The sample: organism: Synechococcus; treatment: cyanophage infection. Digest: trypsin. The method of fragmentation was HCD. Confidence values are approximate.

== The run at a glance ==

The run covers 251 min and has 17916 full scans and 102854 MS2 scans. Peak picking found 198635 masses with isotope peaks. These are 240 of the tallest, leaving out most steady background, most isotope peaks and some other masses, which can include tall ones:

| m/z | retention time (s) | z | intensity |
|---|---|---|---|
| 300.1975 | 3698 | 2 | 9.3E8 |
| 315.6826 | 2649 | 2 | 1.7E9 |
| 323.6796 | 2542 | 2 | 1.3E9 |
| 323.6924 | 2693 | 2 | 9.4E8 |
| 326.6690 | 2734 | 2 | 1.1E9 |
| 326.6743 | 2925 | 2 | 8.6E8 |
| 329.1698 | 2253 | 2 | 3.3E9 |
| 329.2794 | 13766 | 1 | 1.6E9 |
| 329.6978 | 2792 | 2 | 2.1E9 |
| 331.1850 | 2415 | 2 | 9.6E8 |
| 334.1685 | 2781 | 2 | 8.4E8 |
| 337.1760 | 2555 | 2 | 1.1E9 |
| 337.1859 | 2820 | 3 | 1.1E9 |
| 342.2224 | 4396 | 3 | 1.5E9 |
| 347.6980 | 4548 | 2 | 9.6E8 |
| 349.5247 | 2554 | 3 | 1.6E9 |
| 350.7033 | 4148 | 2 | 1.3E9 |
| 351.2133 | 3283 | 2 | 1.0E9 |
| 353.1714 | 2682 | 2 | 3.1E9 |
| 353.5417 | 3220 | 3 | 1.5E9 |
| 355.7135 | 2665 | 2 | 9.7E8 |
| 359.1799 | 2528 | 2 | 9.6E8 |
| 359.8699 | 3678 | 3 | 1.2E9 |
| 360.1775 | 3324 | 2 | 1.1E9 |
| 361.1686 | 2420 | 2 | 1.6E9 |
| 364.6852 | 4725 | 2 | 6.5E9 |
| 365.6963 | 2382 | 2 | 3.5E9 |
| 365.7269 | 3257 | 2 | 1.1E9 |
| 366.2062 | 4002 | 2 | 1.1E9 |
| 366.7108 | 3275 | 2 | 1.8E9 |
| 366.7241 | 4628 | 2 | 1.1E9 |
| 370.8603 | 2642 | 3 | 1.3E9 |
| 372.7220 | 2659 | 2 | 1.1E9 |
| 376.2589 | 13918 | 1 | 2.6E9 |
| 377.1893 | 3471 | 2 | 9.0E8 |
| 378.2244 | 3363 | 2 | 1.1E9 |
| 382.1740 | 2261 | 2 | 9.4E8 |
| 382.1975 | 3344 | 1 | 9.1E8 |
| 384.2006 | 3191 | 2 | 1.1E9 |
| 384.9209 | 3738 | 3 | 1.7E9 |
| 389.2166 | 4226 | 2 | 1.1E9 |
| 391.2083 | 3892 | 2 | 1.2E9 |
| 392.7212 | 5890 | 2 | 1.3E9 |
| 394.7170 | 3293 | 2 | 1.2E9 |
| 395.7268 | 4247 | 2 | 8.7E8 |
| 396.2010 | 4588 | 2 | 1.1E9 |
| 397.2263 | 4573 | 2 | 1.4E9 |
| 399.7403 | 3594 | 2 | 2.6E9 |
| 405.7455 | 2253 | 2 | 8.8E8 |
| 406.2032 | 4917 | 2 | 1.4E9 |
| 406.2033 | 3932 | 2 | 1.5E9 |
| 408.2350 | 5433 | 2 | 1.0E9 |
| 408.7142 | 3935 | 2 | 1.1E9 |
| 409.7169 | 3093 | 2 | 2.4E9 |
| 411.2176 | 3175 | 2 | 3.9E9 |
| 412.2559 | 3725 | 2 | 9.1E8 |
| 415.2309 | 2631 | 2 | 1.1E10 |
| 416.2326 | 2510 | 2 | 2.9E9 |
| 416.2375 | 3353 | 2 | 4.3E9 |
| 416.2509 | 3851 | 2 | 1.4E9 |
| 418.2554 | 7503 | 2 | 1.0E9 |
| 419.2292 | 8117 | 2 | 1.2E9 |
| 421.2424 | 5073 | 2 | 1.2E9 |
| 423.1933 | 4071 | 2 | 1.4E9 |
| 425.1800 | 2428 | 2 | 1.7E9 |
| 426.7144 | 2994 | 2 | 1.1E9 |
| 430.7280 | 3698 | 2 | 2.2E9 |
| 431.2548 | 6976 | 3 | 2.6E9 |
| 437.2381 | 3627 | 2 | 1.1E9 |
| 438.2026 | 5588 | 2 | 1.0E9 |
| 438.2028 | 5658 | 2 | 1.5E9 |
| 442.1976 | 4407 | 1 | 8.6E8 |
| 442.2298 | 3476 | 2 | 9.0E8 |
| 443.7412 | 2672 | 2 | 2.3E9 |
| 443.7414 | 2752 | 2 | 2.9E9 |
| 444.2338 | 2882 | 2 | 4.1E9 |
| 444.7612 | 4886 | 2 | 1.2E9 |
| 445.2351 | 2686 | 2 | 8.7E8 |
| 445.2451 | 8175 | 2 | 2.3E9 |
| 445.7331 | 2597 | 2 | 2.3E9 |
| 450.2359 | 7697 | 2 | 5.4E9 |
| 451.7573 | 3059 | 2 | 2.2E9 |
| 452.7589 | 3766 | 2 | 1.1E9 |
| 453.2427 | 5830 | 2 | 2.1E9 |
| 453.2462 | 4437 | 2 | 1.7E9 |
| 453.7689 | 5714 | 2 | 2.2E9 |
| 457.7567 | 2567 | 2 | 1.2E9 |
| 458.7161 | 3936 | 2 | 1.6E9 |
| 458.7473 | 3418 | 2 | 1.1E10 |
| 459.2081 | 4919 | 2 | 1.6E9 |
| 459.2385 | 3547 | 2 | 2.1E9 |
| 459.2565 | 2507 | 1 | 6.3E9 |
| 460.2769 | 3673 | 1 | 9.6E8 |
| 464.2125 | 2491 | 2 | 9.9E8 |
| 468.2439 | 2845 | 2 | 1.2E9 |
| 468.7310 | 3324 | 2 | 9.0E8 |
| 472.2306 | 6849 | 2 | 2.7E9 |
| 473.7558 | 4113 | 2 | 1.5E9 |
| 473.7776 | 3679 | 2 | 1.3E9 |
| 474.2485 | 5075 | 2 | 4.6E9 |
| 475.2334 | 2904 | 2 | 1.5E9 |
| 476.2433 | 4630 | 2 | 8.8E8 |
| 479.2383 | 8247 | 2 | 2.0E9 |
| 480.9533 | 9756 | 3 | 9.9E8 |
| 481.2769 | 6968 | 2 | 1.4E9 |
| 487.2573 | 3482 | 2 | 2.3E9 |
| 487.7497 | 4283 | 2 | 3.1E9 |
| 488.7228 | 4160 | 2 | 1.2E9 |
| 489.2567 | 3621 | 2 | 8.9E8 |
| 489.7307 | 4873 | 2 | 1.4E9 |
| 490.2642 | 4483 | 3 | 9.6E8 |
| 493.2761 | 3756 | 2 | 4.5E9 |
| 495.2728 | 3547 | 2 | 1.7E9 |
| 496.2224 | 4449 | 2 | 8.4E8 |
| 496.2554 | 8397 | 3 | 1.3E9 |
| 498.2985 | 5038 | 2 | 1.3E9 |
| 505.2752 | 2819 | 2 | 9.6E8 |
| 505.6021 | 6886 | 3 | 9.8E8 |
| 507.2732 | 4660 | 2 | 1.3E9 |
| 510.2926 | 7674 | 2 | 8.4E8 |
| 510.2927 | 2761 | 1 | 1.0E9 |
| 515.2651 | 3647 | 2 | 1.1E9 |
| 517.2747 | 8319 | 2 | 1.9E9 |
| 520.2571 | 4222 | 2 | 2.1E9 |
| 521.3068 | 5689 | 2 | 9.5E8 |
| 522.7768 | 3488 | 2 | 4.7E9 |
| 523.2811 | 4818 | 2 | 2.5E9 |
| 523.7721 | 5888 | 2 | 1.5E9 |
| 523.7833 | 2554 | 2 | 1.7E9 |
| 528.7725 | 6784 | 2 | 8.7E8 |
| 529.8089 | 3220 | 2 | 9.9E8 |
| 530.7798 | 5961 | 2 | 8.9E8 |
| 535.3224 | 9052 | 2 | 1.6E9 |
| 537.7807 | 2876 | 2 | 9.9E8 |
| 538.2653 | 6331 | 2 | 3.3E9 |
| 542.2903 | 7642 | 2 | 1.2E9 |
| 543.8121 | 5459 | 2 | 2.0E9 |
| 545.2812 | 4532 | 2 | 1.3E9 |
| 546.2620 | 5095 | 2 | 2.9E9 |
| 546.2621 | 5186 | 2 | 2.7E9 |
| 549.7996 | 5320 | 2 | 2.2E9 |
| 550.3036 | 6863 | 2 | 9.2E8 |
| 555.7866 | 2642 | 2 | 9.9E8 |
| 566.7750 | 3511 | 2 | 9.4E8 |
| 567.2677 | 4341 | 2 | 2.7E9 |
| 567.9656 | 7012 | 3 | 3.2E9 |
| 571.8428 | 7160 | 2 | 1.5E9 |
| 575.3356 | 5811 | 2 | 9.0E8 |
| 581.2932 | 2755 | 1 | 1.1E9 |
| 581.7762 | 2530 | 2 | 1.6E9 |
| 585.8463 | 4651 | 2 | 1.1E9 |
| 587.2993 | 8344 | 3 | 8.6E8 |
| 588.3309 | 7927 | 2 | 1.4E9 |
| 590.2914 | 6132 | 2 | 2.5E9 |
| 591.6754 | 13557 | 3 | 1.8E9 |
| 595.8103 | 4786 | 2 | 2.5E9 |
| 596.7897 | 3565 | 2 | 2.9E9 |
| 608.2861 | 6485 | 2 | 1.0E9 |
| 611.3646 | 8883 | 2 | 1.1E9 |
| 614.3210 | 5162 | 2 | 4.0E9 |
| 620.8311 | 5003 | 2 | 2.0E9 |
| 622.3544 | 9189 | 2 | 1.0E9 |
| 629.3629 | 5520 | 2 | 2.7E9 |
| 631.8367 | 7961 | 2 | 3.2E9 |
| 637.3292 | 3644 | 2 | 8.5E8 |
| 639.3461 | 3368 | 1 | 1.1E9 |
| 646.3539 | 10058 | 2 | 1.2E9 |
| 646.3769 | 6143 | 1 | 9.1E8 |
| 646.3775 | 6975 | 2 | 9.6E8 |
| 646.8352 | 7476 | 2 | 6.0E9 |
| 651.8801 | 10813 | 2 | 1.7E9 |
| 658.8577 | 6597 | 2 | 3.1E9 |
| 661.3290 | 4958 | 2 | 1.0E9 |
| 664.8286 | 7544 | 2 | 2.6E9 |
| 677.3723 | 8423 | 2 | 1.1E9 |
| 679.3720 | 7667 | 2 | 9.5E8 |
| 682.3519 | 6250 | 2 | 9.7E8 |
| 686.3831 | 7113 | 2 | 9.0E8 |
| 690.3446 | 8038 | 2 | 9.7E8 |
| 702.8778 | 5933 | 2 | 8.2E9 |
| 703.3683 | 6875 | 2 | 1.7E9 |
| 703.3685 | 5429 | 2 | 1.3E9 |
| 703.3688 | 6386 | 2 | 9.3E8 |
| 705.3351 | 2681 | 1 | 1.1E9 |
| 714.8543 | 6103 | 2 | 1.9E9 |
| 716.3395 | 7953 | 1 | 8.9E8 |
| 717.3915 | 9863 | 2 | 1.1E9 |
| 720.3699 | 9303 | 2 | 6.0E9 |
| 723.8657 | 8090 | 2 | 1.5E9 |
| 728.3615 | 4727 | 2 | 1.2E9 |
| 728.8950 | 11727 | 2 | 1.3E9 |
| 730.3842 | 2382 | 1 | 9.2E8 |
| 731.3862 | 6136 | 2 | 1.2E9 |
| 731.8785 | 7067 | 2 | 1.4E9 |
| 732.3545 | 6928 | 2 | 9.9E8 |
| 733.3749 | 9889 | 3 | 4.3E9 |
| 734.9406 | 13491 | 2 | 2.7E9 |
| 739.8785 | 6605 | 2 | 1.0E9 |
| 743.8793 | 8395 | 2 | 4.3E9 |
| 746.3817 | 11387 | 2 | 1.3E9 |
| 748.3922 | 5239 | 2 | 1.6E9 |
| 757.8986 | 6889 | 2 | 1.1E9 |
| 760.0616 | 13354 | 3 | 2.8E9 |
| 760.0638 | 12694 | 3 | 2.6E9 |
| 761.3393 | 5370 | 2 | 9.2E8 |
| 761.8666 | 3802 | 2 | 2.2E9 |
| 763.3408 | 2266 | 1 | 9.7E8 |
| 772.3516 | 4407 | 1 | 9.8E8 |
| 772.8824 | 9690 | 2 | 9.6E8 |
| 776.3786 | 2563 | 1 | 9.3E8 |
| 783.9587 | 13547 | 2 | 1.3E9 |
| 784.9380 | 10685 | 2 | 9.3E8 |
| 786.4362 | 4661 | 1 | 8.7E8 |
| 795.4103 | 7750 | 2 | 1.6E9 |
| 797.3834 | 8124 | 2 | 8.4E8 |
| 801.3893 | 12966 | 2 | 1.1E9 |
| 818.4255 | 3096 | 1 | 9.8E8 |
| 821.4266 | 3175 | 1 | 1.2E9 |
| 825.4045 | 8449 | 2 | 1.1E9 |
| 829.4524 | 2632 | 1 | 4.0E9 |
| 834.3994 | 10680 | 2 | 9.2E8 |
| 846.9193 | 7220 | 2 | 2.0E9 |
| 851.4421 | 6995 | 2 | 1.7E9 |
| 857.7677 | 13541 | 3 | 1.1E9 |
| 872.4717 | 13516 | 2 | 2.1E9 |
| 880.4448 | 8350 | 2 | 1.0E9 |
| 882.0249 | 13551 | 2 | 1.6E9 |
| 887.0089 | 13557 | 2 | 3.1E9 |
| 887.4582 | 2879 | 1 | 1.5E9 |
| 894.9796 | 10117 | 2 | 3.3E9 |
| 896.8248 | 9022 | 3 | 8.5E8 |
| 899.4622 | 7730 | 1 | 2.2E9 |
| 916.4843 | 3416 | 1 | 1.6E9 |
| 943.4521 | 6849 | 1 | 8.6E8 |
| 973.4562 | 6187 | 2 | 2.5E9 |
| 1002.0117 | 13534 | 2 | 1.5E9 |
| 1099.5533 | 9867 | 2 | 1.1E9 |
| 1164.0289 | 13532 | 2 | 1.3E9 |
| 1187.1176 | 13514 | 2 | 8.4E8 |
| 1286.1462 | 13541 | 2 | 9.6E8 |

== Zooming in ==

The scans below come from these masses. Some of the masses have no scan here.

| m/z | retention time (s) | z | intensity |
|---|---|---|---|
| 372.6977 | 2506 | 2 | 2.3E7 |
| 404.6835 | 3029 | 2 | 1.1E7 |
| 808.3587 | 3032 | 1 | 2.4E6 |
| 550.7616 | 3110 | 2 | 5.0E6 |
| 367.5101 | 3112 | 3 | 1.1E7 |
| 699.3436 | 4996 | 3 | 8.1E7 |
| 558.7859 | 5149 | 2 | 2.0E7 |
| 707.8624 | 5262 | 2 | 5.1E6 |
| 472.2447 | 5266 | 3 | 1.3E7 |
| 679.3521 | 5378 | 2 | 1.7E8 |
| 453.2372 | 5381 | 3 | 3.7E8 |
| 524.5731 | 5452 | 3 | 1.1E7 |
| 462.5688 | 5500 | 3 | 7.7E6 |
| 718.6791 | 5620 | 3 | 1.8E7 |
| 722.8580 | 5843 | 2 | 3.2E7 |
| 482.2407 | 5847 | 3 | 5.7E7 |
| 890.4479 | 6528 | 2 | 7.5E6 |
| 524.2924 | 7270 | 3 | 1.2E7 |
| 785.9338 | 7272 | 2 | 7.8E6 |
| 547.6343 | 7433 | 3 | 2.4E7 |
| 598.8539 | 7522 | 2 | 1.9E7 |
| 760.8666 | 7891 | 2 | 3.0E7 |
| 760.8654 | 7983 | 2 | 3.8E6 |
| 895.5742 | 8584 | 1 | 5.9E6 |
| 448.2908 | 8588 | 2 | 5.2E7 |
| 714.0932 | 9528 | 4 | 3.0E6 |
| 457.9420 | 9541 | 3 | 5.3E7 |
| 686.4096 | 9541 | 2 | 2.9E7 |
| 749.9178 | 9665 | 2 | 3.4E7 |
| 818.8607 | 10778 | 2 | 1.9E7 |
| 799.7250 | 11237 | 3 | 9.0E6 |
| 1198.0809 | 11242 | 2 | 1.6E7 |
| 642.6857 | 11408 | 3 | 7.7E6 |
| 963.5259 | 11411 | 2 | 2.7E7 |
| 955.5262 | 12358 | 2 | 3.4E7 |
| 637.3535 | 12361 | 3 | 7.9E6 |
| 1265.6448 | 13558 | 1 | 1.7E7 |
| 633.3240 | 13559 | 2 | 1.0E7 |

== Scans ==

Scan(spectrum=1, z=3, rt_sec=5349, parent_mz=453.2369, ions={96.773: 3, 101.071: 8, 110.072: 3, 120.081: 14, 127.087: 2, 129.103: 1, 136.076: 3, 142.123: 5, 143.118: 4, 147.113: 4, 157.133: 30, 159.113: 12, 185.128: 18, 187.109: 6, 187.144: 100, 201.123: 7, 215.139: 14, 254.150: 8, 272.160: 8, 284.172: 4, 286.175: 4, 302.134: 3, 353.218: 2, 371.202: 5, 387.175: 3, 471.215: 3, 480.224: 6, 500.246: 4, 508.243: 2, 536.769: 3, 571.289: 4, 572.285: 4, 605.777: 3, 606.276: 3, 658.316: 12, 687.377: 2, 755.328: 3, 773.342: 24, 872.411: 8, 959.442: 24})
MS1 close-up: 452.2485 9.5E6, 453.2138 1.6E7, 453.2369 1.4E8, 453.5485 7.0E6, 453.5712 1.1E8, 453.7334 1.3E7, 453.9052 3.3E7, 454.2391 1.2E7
Fragment assignments: y1 +K at 147.113; y2 +H at 284.172; y3 +S at 371.202; y4 +E at 500.246; y5 +A at 571.289; y6 +S at 658.316; y7 +D at 773.342; y7²⁺ at 387.175; y8 +V at 872.411; y9 +S at 959.442; y9²⁺ at 480.224; y10²⁺ +L at 536.769; y11²⁺ +A at 572.285; b2 +TI at 215.139; b3 +A at 286.175; y1-H2O at 129.103; y7-H2O at 755.328; y9-H2O²⁺ at 471.215; a2 at 187.144; int IA-CO at 157.133; int SV-CO at 159.113; int IA at 185.128; int SV at 187.109; int LS at 201.123; int ALS-H2O at 254.150; int ALS at 272.160; int SVD at 302.134; Imm-H at 110.072
Rank 1: TIALSVDSAESHK (0.99)

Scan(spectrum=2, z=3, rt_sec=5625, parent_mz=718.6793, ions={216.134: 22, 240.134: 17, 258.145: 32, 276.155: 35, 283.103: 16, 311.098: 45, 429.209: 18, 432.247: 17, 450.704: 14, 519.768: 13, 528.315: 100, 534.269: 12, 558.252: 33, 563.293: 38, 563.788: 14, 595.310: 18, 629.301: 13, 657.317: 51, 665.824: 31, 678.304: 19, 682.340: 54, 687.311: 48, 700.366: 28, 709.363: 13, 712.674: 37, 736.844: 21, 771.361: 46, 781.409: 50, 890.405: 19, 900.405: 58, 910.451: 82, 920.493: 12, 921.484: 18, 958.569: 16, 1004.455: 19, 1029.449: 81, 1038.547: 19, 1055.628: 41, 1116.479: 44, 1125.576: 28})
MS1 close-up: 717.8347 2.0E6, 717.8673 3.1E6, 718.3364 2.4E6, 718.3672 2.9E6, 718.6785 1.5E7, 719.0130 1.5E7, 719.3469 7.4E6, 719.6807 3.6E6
Fragment assignments: -
Rank 1: unidentified

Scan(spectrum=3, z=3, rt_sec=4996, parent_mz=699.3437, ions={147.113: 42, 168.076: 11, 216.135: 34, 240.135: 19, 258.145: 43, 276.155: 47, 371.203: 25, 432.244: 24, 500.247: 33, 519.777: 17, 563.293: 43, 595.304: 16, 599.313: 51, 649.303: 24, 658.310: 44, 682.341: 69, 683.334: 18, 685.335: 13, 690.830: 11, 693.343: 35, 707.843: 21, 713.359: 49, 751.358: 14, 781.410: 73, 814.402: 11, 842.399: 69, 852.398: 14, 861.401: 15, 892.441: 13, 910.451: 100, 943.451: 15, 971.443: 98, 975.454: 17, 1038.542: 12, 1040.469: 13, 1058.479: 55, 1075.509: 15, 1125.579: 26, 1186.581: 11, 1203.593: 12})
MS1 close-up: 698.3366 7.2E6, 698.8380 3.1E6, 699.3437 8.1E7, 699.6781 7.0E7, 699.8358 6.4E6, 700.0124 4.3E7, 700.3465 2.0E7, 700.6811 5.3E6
Fragment assignments: y1 +K at 147.113; y2 +E at 276.155; y4 +GV at 432.244; y5 +Y at 595.304; y6 +S at 682.341; y7 +V at 781.410; y8 +E at 910.451; y9 +K at 1038.542; y9²⁺ at 519.777; y10 +S at 1125.579; y10²⁺ at 563.293; b3 +RVD at 371.203; b4 +E at 500.247; b5 +V at 599.313; b6 +N at 713.359; b7 +E at 842.399; b8 +E at 971.443; b9 +S at 1058.479; b11²⁺ +KE at 658.310; b12²⁺ +V at 707.843; b13²⁺ +S at 751.358; b15²⁺ +YG at 861.401; b17²⁺ +VE at 975.454; y2-H2O at 258.145; y8-H2O at 892.441; y12-H2O²⁺ at 683.334; b9-H2O at 1040.469; b11-H2O²⁺ at 649.303; b15-H2O²⁺ at 852.398; a7 at 814.402; a8 at 943.451; precursor-H2O³⁺ at 693.343; int SK at 216.135
Rank 1: RVDEVNEESKEVSYGVEK (0.99)

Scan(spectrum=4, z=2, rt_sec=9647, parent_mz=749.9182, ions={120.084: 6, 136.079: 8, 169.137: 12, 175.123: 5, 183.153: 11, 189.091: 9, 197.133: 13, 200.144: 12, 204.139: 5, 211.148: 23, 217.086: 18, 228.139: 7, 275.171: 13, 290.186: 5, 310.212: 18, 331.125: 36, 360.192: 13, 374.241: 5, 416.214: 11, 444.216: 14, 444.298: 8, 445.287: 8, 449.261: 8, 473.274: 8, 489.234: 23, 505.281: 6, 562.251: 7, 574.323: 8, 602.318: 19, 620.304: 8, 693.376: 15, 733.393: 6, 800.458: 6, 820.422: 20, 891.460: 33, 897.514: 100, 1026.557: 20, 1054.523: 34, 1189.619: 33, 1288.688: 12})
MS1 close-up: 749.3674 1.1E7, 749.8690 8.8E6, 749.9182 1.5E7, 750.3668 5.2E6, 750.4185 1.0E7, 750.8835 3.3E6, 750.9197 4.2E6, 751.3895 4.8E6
Fragment assignments: y8 at 800.458; y9 +P at 897.514; y9²⁺ at 449.261; y10 +E at 1026.557; y11 +Y at 1189.619; y12 +V at 1288.688; y13²⁺ +P at 693.376; b3 +LPV at 310.212; b4 +Y at 473.274; b5 +E at 602.318; a5 at 574.323; int PVY at 360.192; int PVYE at 489.234
Rank 1: LPVYEPGLD(me)AVVGR (0.80); alternatively LPVYEPGLDAVVGR(me) (0.05); alternatively none of these (0.15)
These differ only in where the modification sits.

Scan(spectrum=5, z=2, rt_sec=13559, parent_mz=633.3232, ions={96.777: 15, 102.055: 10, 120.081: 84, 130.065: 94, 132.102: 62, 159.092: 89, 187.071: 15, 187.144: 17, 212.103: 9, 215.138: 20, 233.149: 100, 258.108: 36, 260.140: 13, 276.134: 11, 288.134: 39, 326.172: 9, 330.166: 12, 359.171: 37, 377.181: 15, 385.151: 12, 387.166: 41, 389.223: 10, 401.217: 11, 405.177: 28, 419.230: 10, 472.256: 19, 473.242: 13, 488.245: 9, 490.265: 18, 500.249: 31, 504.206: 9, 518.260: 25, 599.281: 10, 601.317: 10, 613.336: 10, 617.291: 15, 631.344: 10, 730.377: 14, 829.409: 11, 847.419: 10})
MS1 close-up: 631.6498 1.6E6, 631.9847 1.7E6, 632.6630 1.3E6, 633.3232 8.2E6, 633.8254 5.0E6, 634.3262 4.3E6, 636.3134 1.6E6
Fragment assignments: y1 +L at 132.102; y2 +T at 233.149; y3 +W at 419.230; b2 +EG at 187.071; b3 +A at 258.108; b4 +F at 405.177; b5 +I at 518.260; b6 +L at 631.344; b8 +DT at 847.419; y2-H2O at 215.138; y3-H2O at 401.217; y5-H2O at 617.291; y6-H2O at 730.377; b4-H2O at 387.166; b5-H2O at 500.249; b6-H2O at 613.336; b8-H2O at 829.409; a1 at 102.055; a4 at 377.181; a5 at 490.265; int TW-CO at 260.140; int GAF at 276.134; int TW at 288.134; int LDT at 330.166; int DTWT at 504.206; Imm-F at 120.081; Imm-W at 159.092
Rank 1: EGAFILDTWTL (0.99)

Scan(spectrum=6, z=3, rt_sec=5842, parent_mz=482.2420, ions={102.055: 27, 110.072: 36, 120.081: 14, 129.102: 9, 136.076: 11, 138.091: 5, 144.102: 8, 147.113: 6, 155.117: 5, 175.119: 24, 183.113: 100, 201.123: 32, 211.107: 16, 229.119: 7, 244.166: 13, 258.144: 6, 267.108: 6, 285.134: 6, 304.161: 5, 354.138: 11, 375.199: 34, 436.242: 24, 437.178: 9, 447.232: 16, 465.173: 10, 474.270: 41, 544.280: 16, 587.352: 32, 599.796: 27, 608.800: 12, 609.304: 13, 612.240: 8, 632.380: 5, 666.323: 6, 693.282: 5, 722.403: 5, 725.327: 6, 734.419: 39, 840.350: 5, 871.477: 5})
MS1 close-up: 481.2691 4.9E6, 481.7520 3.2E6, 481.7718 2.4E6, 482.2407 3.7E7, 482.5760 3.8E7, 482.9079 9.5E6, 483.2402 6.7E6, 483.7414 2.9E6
Fragment assignments: y1 +R at 175.119; y2 +E at 304.161; y3 +A at 375.199; y4 +V at 474.270; y5 +I at 587.352; y6 +F at 734.419; y7 +H at 871.477; y7²⁺ at 436.242; y9²⁺ +SE at 544.280; b6-H2O at 693.282; b7-H2O at 840.350; a1 at 102.055; int IN(deam)-CO at 201.123; int IN(deam) at 229.119; int EH at 267.108; int HF at 285.134; int SEH at 354.138; Imm-H at 110.072; Imm-F at 120.081
Rank 1: EIN(deam)SEHFIVAER (0.90)

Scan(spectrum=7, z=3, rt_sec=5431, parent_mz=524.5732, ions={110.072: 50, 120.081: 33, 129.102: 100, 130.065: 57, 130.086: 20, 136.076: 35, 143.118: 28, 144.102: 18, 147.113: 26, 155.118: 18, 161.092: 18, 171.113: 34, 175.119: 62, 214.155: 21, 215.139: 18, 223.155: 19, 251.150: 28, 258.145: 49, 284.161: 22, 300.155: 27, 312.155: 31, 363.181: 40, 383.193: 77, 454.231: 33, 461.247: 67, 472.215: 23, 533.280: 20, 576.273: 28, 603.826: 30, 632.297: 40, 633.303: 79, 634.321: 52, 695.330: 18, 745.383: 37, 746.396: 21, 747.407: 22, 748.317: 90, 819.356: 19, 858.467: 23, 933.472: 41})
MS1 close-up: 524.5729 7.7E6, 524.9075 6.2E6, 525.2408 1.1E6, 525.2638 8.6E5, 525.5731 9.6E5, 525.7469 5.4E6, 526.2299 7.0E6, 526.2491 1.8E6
Fragment assignments: y1 +R at 175.119; y4 +GTQ at 461.247; y5 +D at 576.273; y6 +G at 633.303; y7 +N(deam) at 748.317; y8 +A at 819.356; a2 at 129.102; Imm-H at 110.072
Rank 1: GVLHC(cam)WAN(deam)GDGTQR (0.70); alternatively none of these (0.30)

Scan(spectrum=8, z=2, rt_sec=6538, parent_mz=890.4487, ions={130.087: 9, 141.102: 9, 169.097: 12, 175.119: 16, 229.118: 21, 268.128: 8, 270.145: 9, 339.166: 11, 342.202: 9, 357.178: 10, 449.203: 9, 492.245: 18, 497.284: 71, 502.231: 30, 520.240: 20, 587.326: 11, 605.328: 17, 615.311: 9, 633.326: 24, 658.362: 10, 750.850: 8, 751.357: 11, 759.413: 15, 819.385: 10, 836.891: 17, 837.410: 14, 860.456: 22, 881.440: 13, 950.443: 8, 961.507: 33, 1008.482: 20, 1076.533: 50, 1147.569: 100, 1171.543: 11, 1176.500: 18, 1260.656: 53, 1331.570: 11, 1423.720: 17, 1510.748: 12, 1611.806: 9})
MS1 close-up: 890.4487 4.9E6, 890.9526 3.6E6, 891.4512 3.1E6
Fragment assignments: y1 +R at 175.119; y5 at 587.326; y6 +A at 658.362; y7 +T at 759.413; y8 +T at 860.456; y9 +T at 961.507; y10 +D at 1076.533; y11 +A at 1147.569; y12 +I at 1260.656; y13 +Y at 1423.720; y14 +S at 1510.748; y15 +T at 1611.806; b2 +AP at 169.097; b3 +T at 270.145; b4 +S at 357.178; b5 +Y at 520.240; b6 +I at 633.326; b8 +AD at 819.385; b4-H2O at 339.166; b5-H2O at 502.231; b6-H2O at 615.311; a2 at 141.102; a5 at 492.245; a6 at 605.328; precursor-H2O²⁺ at 881.440; int PTSY at 449.203
Rank 1: APTSYIADTTTANAQVR (0.99)

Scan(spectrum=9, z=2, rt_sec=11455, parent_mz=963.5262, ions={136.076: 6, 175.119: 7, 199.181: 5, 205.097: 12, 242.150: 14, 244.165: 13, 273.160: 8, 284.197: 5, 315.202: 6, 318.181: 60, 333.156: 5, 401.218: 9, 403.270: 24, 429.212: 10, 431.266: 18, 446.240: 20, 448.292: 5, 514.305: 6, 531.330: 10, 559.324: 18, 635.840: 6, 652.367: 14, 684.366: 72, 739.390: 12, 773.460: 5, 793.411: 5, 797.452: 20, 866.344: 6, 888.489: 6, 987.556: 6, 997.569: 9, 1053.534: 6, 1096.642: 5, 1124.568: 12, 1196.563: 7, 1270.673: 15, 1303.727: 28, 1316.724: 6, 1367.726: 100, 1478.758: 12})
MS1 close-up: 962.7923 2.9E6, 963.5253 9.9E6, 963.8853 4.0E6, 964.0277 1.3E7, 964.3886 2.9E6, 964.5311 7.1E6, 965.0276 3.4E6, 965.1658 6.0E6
Fragment assignments: y2 +PK at 244.165; y3 +A at 315.202; y7 at 773.460; y8 +D at 888.489; y9 +V at 987.556; y12 +PAD at 1270.673; y12²⁺ at 635.840; y13 +P at 1367.726; y13²⁺ at 684.366; b2 +FG at 205.097; b3 +L at 318.181; b4 +I at 431.266; b5 +Q at 559.324; y13-CH4SO at 1303.727; y13-CH4SO²⁺ at 652.367; y14-NH3 at 1478.758; y14-H2O²⁺ at 739.390; a4 at 403.270; a5 at 531.330; int IQ at 242.150; int GLI at 284.197
Rank 1: FGLIQPPADVDVVM(ox)IAPK (0.99)

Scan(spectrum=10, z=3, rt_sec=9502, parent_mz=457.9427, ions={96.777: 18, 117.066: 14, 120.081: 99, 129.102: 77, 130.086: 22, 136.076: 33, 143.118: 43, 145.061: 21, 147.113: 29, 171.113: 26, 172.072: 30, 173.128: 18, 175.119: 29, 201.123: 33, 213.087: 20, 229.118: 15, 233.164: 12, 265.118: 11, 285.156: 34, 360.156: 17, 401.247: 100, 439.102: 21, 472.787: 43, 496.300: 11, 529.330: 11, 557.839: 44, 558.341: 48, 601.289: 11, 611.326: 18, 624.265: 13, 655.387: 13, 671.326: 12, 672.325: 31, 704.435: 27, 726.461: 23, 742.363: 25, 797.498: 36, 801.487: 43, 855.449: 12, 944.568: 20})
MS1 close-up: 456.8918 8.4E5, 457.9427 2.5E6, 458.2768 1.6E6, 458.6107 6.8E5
Fragment assignments: y1 +K at 147.113; y6 at 726.461; y7 +A at 797.498; y8 +F at 944.568; y8²⁺ at 472.787; y9²⁺ +L at 529.330; y10²⁺ +G at 557.839; b2 +SG at 145.061; y1-H2O at 129.102; y1-NH3 at 130.086; a2 at 117.066; Imm-F at 120.081; y10²⁺+i at 558.341
Rank 1: SGLGLFANLRPVK (0.99)

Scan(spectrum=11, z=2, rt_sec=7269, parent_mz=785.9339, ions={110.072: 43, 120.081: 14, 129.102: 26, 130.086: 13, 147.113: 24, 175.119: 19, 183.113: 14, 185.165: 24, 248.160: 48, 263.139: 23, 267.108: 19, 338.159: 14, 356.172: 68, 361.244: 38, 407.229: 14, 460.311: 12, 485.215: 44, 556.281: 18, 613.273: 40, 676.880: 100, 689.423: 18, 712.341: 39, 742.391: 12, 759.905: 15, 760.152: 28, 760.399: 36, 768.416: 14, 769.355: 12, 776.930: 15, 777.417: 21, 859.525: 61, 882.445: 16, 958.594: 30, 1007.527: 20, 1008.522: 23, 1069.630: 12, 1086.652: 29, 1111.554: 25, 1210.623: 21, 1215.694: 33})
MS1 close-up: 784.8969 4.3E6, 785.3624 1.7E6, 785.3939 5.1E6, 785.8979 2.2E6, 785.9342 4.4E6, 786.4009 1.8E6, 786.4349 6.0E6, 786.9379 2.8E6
Fragment assignments: y1 +K at 147.113; y2 +T at 248.160; y3 +L at 361.244; y4 +V at 460.311; y7 +TGA at 689.423; y9 +GI at 859.525; y10 +V at 958.594; y11 +Q at 1086.652; y12 +E at 1215.694; y13²⁺ +H at 676.880; b3 +AFH at 356.172; b4 +E at 485.215; b5 +Q at 613.273; b6 +V at 712.341; b8 +GI at 882.445; b11 +TGA at 1111.554; b11²⁺ at 556.281; b12 +V at 1210.623; y1-H2O at 129.102; y1-NH3 at 130.086; y11-NH3 at 1069.630; b3-H2O at 338.159; precursor-H2O²⁺ at 776.930; precursor-NH3²⁺ at 777.417; int HE at 267.108; Imm-H at 110.072; Imm-F at 120.081
Rank 1: AFHEQVGITGAVLTK (0.99)

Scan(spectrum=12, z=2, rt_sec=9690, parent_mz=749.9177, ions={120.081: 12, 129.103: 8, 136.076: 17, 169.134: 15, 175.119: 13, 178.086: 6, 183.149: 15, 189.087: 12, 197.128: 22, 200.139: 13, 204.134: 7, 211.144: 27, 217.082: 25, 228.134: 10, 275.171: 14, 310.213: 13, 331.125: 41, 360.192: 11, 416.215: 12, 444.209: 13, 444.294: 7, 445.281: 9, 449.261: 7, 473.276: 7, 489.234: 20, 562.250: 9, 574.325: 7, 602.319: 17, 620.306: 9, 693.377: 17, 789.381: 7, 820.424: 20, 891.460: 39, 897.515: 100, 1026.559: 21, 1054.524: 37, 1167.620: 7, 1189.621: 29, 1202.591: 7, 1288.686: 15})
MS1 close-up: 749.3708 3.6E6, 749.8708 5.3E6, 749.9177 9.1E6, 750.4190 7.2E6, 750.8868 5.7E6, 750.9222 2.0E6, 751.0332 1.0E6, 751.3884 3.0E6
Fragment assignments: -
Rank 1: unidentified

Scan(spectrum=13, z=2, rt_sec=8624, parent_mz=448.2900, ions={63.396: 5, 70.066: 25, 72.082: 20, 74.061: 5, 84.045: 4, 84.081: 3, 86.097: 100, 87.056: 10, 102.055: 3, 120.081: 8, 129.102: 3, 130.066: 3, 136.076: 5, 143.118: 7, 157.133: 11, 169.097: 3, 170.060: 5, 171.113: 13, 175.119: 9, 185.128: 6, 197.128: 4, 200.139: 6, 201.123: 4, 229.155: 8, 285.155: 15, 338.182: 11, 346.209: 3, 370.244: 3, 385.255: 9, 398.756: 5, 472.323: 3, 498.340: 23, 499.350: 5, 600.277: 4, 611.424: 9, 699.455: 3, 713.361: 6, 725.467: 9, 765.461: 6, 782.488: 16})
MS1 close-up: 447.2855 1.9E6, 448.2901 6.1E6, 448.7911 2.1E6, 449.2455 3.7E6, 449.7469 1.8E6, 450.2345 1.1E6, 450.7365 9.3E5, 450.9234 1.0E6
Fragment assignments: y2 +PL at 229.155; y3 +R at 385.255; y4 +L at 498.340; y5 +L at 611.424; y6 +N at 725.467; y7 +G at 782.488; b2 +LG at 171.113; b3 +N at 285.155; y7-NH3 at 765.461; a2 at 143.118; Imm-P at 70.066; Imm-L/I at 86.097; Imm-N at 87.056
Rank 1: LGNLLRPL (0.99)

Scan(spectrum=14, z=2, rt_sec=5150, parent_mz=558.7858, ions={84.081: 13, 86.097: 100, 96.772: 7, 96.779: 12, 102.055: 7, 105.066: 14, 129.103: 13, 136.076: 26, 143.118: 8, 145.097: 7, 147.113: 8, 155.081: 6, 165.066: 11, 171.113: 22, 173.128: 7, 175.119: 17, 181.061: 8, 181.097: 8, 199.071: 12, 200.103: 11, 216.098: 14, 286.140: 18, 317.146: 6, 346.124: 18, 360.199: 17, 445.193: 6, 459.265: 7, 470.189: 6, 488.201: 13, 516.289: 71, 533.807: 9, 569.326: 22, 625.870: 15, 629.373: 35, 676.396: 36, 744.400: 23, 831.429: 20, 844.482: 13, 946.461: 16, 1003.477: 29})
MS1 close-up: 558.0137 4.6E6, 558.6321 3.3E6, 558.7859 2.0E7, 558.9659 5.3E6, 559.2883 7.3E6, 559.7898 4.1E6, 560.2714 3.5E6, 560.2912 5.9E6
Fragment assignments: y3 +NGR(me) at 360.199; y4 +V at 459.265; y5 +G at 516.289; y6 +L at 629.373; y7 +D at 744.400; y8 +S at 831.429; y9 +D at 946.461; y10 +G at 1003.477; b2 +LG at 171.113; b3 +D at 286.140; b5 +SD at 488.201; b5-H2O at 470.189; a2 at 143.118; Imm-L/I at 86.097
Rank 1: LGDSDLGVNGR(me) (0.50); alternatively none of these (0.50)

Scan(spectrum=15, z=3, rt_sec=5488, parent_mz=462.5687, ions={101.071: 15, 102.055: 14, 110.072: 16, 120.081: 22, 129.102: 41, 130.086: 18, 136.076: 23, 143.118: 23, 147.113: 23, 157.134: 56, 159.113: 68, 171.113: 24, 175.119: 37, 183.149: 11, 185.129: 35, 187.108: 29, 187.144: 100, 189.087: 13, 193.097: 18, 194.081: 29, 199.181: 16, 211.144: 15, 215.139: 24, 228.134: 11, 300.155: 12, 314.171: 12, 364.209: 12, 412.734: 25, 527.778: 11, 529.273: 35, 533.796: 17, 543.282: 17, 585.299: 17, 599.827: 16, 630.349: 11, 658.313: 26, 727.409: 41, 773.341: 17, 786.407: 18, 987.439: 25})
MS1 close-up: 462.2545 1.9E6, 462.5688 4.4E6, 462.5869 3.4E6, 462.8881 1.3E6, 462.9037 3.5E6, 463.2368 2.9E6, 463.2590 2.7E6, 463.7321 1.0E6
Fragment assignments: y1 +K at 147.113; y6 at 658.313; y7 +D at 773.341; y9 +S(fo)V at 987.439; b2 +TI at 215.139; y1-H2O at 129.102; y1-NH3 at 130.086; a2 at 187.144; int ALS(fo) at 300.155; Imm-E at 102.055; Imm-H at 110.072
Rank 1: TIALS(fo)VDSAESHK (0.35); alternatively none of these (0.65)

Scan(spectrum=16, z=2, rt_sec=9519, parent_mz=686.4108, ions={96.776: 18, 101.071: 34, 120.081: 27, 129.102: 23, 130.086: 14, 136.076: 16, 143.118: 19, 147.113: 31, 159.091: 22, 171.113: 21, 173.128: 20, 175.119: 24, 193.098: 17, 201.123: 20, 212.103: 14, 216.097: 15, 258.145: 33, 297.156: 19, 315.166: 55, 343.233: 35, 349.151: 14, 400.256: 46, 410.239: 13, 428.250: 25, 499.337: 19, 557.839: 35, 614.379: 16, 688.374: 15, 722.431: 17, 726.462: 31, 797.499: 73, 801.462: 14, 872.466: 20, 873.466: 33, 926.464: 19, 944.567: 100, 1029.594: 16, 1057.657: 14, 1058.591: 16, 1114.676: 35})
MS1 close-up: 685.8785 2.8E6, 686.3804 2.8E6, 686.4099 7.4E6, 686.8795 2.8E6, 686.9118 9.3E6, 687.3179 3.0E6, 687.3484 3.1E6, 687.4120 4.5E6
The same neutral mass as scan 10, in a different charge state and at about the same time. Recurring here: scan 10's y1, y6, y7, y8 and y10²⁺.
Fragment assignments: y1 +K at 147.113; y3 +PV at 343.233; y4 +R at 499.337; y6 +NL at 726.462; y7 +A at 797.499; y8 +F at 944.567; y9 +L at 1057.657; y10 +G at 1114.676; y10²⁺ at 557.839; y11²⁺ +L at 614.379; b3 +SGL at 258.145; b4 +G at 315.166; b5 +L at 428.250; b10 at 1029.594; y1-H2O at 129.102; y1-NH3 at 130.086; b4-H2O at 297.156; b5-H2O at 410.239; a5 at 400.256; int GL-CO at 143.118; int GL at 171.113; Imm-F at 120.081
Rank 1: SGLGLFANLRPVK (0.99)

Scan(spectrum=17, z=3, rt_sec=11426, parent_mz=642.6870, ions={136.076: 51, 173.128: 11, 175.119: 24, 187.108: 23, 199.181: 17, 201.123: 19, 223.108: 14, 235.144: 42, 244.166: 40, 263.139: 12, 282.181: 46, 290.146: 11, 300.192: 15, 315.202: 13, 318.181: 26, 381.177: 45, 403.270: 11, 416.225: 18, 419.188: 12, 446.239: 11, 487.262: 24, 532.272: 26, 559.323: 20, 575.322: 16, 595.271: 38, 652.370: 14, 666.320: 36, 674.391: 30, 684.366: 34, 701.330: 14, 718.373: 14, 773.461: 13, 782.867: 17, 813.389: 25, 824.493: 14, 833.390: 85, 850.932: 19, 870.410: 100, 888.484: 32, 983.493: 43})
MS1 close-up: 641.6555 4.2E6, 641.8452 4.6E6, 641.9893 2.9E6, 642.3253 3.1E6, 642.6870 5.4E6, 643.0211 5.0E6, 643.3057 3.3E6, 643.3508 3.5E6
The same neutral mass as scan 9, in a different charge state and at about the same time. Recurring here: that scan's b3, b5, y2, y3, y7, y8 and y13²⁺.
Fragment assignments: y2 +PK at 244.166; y3 +A at 315.202; y5 +M(ox)I at 575.322; y6 +V at 674.391; y7 +V at 773.461; y8 +D at 888.484; y13²⁺ at 684.366; b3 +FGL at 318.181; b5 +IQ at 559.323; y8-CH4SO at 824.493; y13-CH4SO²⁺ at 652.370; int IAP at 282.181; int PPAD at 381.177; int PPADVD at 595.271
Rank 1: FGLIQPPADVDVVM(ox)IAPK (0.90)

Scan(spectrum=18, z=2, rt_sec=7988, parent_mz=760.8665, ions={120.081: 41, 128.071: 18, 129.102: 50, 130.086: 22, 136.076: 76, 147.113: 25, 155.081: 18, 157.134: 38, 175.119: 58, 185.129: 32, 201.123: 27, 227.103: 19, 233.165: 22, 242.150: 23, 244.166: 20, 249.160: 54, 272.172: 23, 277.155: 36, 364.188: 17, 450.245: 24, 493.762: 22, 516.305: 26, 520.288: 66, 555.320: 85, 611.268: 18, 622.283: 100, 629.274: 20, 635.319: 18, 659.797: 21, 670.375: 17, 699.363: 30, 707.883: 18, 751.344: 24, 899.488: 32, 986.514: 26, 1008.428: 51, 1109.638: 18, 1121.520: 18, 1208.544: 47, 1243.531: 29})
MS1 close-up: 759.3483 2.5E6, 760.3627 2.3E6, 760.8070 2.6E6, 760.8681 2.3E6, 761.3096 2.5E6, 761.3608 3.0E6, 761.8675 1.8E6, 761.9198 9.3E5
Fragment assignments: y1 +R at 175.119; y4 +PTF at 520.288; y5 +D at 635.319; y8 +S(fo)EE at 1008.428; y9 +L at 1121.520; y10 +S at 1208.544; b2 +AL at 185.129; y11-H2O²⁺ at 659.797; a2 at 157.134; Imm-F at 120.081
Rank 1: ALQSLS(fo)EEDPTFR (0.85); alternatively none of these (0.15)

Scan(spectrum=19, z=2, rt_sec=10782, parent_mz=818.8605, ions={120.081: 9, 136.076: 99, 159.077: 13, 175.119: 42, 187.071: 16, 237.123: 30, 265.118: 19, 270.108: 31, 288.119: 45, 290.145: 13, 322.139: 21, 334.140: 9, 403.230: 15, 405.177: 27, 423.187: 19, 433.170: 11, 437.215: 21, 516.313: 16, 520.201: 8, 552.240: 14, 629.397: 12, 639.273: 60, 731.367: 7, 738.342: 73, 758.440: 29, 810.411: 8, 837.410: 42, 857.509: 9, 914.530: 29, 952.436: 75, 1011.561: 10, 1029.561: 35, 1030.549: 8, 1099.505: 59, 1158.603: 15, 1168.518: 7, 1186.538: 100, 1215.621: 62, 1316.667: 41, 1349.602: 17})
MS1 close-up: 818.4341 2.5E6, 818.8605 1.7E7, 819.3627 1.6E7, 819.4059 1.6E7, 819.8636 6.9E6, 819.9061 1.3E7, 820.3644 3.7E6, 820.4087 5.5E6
Fragment assignments: -
Rank 1: unknown

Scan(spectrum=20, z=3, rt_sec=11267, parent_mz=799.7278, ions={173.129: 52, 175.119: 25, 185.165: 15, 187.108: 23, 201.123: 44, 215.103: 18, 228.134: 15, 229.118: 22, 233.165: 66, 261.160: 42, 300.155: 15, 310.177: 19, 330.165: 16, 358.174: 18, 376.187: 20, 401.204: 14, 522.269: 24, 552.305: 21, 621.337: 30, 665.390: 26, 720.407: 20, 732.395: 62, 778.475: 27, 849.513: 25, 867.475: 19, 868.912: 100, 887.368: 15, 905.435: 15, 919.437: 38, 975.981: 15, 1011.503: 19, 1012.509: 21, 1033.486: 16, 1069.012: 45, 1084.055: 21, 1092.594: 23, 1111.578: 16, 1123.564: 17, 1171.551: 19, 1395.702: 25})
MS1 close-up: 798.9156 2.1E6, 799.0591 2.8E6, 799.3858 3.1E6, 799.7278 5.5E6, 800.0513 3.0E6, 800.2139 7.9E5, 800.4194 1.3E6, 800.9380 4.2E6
Fragment assignments: y2 +YK at 310.177; y4 +EL at 552.305; y5 +L at 665.390; y6 +L at 778.475; y7 +A at 849.513; y9 +DQ at 1092.594; y12 +SSE at 1395.702; y16²⁺ at 905.435; y19²⁺ +AAN at 1033.486; b2 +SI at 201.123; b3 +E at 330.165; b4 +A at 401.204; b9 at 887.368; a2 at 173.129; int EGI at 300.155
Rank 1: SIEAANDEGISSEDQALLELYK at M+2 (0.98)

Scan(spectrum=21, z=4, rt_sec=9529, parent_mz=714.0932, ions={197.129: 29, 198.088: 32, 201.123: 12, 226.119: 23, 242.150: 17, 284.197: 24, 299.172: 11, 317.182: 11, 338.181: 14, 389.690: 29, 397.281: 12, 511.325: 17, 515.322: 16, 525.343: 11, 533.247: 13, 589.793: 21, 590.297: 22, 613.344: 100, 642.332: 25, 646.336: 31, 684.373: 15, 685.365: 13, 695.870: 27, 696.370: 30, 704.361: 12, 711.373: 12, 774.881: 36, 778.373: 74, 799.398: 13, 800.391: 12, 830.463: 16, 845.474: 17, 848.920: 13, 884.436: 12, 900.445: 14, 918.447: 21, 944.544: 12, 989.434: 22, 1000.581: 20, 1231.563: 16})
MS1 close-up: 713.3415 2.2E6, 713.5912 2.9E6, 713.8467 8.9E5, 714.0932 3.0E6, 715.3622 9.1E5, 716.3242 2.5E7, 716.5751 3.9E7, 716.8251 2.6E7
Fragment assignments: -
Rank 1: unassigned

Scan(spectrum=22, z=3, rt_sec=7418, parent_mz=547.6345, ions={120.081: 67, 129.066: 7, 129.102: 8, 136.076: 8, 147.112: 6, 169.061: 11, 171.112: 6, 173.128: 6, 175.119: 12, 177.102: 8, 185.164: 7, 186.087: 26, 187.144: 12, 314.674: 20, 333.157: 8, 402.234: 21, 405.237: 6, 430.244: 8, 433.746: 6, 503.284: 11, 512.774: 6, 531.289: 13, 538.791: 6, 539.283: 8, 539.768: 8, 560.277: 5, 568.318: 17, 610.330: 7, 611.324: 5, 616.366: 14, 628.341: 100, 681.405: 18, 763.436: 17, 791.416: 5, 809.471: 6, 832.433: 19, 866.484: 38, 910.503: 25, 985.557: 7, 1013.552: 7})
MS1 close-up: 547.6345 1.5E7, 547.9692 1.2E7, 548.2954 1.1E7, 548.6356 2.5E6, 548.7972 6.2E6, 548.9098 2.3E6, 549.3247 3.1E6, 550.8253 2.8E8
Fragment assignments: y1 +R at 175.119; y4 +TGP at 430.244; y5 +T at 531.289; y6 +P at 628.341; y6²⁺ at 314.674; b5 at 568.318; b6 +L at 681.405; b8 +GQ at 866.484; b8²⁺ at 433.746; b9 +F at 1013.552; y6-H2O at 610.330; a9 at 985.557; int LG at 171.112; Imm-F at 120.081
Rank 1: NSRPLLGQFPTTGPR (0.85); alternatively NSRPLLQGFPTTGPR (0.10)
The order of two neighbouring residues is in doubt.
Probable co-eluting peptide: GQFFITPGTK, charge 2, m/z 548.30; its peaks: y1 at 147.112; b2 at 186.087; b3 at 333.157; y4 at 402.234; y5 at 503.284; y6 at 616.366; y7 at 763.436; y8 at 910.503

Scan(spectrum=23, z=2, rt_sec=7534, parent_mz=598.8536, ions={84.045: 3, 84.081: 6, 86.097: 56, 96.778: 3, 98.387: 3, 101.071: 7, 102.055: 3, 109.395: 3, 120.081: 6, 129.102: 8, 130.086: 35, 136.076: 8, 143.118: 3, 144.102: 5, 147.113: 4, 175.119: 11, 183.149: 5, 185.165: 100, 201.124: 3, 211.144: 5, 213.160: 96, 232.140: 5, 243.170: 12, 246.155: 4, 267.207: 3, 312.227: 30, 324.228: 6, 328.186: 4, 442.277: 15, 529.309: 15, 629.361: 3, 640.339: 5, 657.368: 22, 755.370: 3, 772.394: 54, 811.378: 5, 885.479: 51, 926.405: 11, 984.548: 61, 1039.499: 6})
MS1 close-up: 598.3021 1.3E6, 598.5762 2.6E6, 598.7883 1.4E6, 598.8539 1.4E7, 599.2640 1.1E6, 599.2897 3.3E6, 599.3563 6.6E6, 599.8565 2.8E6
Fragment assignments: y1 +R at 175.119; y2 +G at 232.140; y4 +PI at 442.277; y5 +S at 529.309; y6 +Q at 657.368; y7 +D at 772.394; y8 +I at 885.479; y9 +V at 984.548; b2 +VI at 213.160; b3 +V at 312.227; y6-NH3 at 640.339; y7-NH3 at 755.370; a2 at 185.165; int PI-CO at 183.149; int PI at 211.144; int VID at 328.186; Imm-Q-NH3 at 84.045; Imm-L/I at 86.097; Imm-Q at 101.071
Rank 1: VIVIDQSPIGR (0.99)

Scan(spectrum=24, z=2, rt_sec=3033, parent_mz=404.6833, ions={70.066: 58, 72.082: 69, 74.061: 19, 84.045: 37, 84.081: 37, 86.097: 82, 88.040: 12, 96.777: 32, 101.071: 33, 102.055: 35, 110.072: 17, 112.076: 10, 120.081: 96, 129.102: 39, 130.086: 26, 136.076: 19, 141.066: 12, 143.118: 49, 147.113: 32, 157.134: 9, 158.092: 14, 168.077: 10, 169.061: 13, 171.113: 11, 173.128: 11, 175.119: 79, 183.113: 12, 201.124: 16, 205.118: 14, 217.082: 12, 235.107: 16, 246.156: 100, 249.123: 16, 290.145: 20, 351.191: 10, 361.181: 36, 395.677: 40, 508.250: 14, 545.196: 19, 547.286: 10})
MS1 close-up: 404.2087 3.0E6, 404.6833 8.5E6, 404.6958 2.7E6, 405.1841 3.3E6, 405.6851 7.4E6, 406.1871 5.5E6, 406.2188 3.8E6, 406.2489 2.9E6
Fragment assignments: y1 +R at 175.119; y2 +A at 246.156; y3 +D at 361.181; y4 +F at 508.250; b2-H2O at 168.077; b2-NH3 at 169.061; b5-H2O at 545.196; a1 at 101.071; a2 at 158.092; precursor-H2O²⁺ at 395.677; Imm-Q-NH3 at 84.045; Imm-D at 88.040; Imm-F at 120.081
Rank 1: QGDFDAR (0.95)

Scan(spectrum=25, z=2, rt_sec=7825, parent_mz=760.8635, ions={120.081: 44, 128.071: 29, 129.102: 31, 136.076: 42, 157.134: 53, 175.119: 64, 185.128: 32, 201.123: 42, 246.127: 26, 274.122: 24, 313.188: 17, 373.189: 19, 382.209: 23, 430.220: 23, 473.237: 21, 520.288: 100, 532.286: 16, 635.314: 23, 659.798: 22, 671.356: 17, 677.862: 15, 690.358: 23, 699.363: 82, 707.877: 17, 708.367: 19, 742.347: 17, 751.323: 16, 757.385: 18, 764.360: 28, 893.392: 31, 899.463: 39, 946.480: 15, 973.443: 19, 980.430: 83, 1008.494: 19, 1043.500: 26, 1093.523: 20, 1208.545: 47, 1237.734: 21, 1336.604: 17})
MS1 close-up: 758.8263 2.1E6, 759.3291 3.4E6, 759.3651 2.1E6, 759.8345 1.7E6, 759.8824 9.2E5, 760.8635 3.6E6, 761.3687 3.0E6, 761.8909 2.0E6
The same precursor as scan 18, but 3 min earlier. A modification may sit on another residue here, which would move the fragments between the two sites. The peaks in common include scan 18's b2, y1, y4, y5 and y10.
Fragment assignments: y1 +R at 175.119; y4 +PTF at 520.288; y5 +D at 635.314; y6 +E at 764.360; y7 +E at 893.392; y8 +S at 980.430; y9 +L at 1093.523; y10 +S(fo) at 1208.545; y11 +Q at 1336.604; b2 +AL at 185.128; b3 +Q at 313.188; y11-H2O²⁺ at 659.798; a2 at 157.134; int LS at 201.123; Imm-F at 120.081
Rank 1: ALQS(fo)LSEEDPTFR (0.90)

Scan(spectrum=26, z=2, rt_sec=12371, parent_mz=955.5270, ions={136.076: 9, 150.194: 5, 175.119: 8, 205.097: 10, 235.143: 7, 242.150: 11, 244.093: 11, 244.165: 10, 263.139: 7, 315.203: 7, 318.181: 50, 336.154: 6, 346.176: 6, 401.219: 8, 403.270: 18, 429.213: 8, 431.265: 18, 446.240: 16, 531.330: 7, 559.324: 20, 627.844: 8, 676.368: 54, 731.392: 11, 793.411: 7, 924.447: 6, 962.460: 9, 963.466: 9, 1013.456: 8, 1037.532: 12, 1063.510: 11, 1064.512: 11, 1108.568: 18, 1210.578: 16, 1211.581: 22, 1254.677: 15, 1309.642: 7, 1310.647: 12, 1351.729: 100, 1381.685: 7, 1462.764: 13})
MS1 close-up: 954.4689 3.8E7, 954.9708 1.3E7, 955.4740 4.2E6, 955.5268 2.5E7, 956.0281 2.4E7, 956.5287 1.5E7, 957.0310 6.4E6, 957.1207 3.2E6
Compared with scan 9, the neutral mass is about 16.00 Da lighter. Shared peaks include scan 9's b2, b3, b4, b5, y2 and y3. Moved by the same mass, divided by the ion's charge: scan 9's y12 to 1254.677, y12²⁺ to 627.844, y13²⁺ to 676.368.
Fragment assignments: y2 +PK at 244.165; y3 +A at 315.203; y12 at 1254.677; y12²⁺ at 627.844; y13²⁺ +P at 676.368; b2 +FG at 205.097; b3 +L at 318.181; b4 +I at 431.265; b5 +Q at 559.324; b13 at 1351.729; y14-NH3 at 1462.764; y14-H2O²⁺ at 731.392; a4 at 403.270; a5 at 531.330; int IQ at 242.150
Rank 1: FGLIQPPADVDVVMIAPK (0.90)

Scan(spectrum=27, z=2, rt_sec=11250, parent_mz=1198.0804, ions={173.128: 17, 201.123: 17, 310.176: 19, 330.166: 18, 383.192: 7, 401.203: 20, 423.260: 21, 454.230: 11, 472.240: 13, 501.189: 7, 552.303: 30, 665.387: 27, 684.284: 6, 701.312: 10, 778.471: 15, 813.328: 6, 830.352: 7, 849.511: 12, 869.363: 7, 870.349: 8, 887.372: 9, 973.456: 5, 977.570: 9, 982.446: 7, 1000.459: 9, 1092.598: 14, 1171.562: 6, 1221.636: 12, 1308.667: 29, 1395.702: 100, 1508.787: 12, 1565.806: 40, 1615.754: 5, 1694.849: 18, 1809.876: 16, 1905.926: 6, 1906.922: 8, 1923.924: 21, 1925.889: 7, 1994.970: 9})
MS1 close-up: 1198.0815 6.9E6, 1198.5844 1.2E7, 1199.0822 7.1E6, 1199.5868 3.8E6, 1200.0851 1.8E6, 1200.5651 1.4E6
Fragment assignments: y2 +YK at 310.176; y3 +L at 423.260; y4 +E at 552.303; y5 +L at 665.387; y6 +L at 778.471; y7 +A at 849.511; y8 +Q at 977.570; y9 +D at 1092.598; y10 +E at 1221.636; y11 +S at 1308.667; y12 +S at 1395.702; y13 +I at 1508.787; y14 +G at 1565.806; y15 +E at 1694.849; y16 +D at 1809.876; y17 +N at 1923.924; y18 +A at 1994.970; b2 +SI at 201.123; b3 +E at 330.166; b4 +A at 401.203; b5 +A at 472.240; b7 +ND at 701.312; b8 +E at 830.352; b9 +G at 887.372; b10 +I at 1000.459; b4-H2O at 383.192; b5-H2O at 454.230; b7-NH3 at 684.284; b8-NH3 at 813.328; b9-H2O at 869.363; b9-NH3 at 870.349; b10-H2O at 982.446; a2 at 173.128
Rank 1: SIEAANDEGISSEDQALLELYK (0.99)

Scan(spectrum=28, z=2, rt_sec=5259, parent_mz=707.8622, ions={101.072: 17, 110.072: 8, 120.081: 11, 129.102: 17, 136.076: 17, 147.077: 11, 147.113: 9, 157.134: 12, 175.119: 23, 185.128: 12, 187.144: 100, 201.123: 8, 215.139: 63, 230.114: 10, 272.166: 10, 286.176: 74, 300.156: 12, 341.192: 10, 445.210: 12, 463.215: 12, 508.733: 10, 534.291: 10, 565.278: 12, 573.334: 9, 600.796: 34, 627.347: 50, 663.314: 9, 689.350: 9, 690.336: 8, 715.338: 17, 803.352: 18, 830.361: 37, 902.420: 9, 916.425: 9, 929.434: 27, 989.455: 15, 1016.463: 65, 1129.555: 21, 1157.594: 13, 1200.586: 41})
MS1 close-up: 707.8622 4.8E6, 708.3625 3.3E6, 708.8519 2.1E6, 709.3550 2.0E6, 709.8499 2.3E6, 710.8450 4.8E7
Compared with scan 1, this peptide measures about 57.02 Da heavier. Shared peaks include that scan's b2, b3 and y1. Shifted by that mass: scan 1's y2 to 341.192, y6 to 715.338, y7 to 830.361, y8 to 929.434, y9 to 1016.463.
Fragment assignments: y1 +K at 147.113; y2 +H(cam) at 341.192; y6 at 715.338; y7 +D at 830.361; y8 +V at 929.434; y9 +S at 1016.463; y9²⁺ at 508.733; y10 +L at 1129.555; y10²⁺ at 565.278; y11 +A at 1200.586; y11²⁺ at 600.796; b2 +TI at 215.139; b3 +A at 286.176; y1-H2O at 129.102; a2 at 187.144; int IA-CO at 157.134; int IA at 185.128; int LS at 201.123; Imm-H at 110.072
Rank 1: TIALSVDSAESH(cam)K (0.90)

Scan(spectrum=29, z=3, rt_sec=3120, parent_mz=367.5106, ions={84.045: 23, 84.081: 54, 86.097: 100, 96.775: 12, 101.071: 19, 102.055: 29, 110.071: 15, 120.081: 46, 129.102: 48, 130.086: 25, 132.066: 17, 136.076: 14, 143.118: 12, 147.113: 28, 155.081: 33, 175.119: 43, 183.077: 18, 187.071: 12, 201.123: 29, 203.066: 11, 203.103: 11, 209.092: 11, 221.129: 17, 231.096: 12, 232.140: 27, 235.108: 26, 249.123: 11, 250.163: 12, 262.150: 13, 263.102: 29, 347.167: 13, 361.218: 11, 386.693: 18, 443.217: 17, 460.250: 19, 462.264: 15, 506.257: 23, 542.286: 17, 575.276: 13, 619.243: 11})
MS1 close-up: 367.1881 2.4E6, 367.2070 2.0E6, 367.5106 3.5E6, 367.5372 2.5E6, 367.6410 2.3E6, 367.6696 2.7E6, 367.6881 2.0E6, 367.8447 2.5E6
Fragment assignments: y1 +R at 175.119; y3 +HM at 443.217; y4 +V at 542.286; y6²⁺ +TE at 386.693; b2-H2O at 183.077; a1 at 102.055; Imm-E-H2O at 84.045; Imm-H at 110.071
Rank 1: EAGATEVHMR (0.90)

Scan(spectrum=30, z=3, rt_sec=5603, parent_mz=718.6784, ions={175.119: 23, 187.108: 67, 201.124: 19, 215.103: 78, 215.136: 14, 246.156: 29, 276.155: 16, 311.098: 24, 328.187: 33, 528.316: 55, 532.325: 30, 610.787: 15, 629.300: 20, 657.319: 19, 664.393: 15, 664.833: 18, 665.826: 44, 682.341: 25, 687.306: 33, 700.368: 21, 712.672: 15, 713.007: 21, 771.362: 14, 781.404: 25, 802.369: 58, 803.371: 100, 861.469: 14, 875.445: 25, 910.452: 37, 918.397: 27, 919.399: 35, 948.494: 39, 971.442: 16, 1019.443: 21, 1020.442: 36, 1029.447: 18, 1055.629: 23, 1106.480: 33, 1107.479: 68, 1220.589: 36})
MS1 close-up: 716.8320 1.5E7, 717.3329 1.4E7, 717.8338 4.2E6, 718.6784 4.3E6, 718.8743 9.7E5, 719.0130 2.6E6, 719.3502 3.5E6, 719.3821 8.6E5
Fragment assignments: -
Rank 1: unidentified

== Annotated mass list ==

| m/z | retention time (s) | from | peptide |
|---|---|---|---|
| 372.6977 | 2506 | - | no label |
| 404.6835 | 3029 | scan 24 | QGDFDAR |
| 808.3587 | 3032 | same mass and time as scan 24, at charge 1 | QGDFDAR |
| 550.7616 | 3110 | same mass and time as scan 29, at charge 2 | EAGATEVHMR |
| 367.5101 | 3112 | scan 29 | EAGATEVHMR |
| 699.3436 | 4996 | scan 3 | RVDEVNEESKEVSYGVEK |
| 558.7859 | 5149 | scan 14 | LGDSDLGVNGR(me) (uncertain) |
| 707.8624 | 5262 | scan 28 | TIALSVDSAESH(cam)K |
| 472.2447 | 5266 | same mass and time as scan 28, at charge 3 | TIALSVDSAESH(cam)K |
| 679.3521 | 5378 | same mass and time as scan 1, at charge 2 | TIALSVDSAESHK |
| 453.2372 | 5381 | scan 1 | TIALSVDSAESHK |
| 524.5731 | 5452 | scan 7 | GVLHC(cam)WAN(deam)GDGTQR (uncertain) |
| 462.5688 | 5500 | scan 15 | TIALS(fo)VDSAESHK (only a guess) |
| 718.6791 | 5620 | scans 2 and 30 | no label |
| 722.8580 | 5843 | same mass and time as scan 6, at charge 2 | EIN(deam)SEHFIVAER |
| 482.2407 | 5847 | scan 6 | EIN(deam)SEHFIVAER |
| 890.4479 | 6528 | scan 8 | APTSYIADTTTANAQVR |
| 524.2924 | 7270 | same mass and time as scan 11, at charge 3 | AFHEQVGITGAVLTK |
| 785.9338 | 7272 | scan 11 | AFHEQVGITGAVLTK |
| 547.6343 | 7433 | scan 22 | NSRPLLGQFPTTGPR |
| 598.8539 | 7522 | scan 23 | VIVIDQSPIGR |
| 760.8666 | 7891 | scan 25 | ALQS(fo)LSEEDPTFR |
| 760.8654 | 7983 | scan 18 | ALQSLS(fo)EEDPTFR |
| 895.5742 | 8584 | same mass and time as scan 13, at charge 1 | LGNLLRPL |
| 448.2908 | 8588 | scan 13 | LGNLLRPL |
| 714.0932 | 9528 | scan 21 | no label |
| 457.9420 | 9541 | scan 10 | SGLGLFANLRPVK |
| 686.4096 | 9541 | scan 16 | SGLGLFANLRPVK |
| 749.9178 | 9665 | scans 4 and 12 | LPVYEPGLD(me)AVVGR (site uncertain) |
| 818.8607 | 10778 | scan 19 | no label |
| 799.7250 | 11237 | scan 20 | SIEAANDEGISSEDQALLELYK at M+2 |
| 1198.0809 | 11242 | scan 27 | SIEAANDEGISSEDQALLELYK |
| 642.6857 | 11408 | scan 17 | FGLIQPPADVDVVM(ox)IAPK |
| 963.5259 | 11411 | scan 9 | FGLIQPPADVDVVM(ox)IAPK |
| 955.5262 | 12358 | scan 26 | FGLIQPPADVDVVMIAPK |
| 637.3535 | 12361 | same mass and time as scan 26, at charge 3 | FGLIQPPADVDVVMIAPK |
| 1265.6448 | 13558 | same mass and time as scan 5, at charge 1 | EGAFILDTWTL |
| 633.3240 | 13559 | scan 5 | EGAFILDTWTL |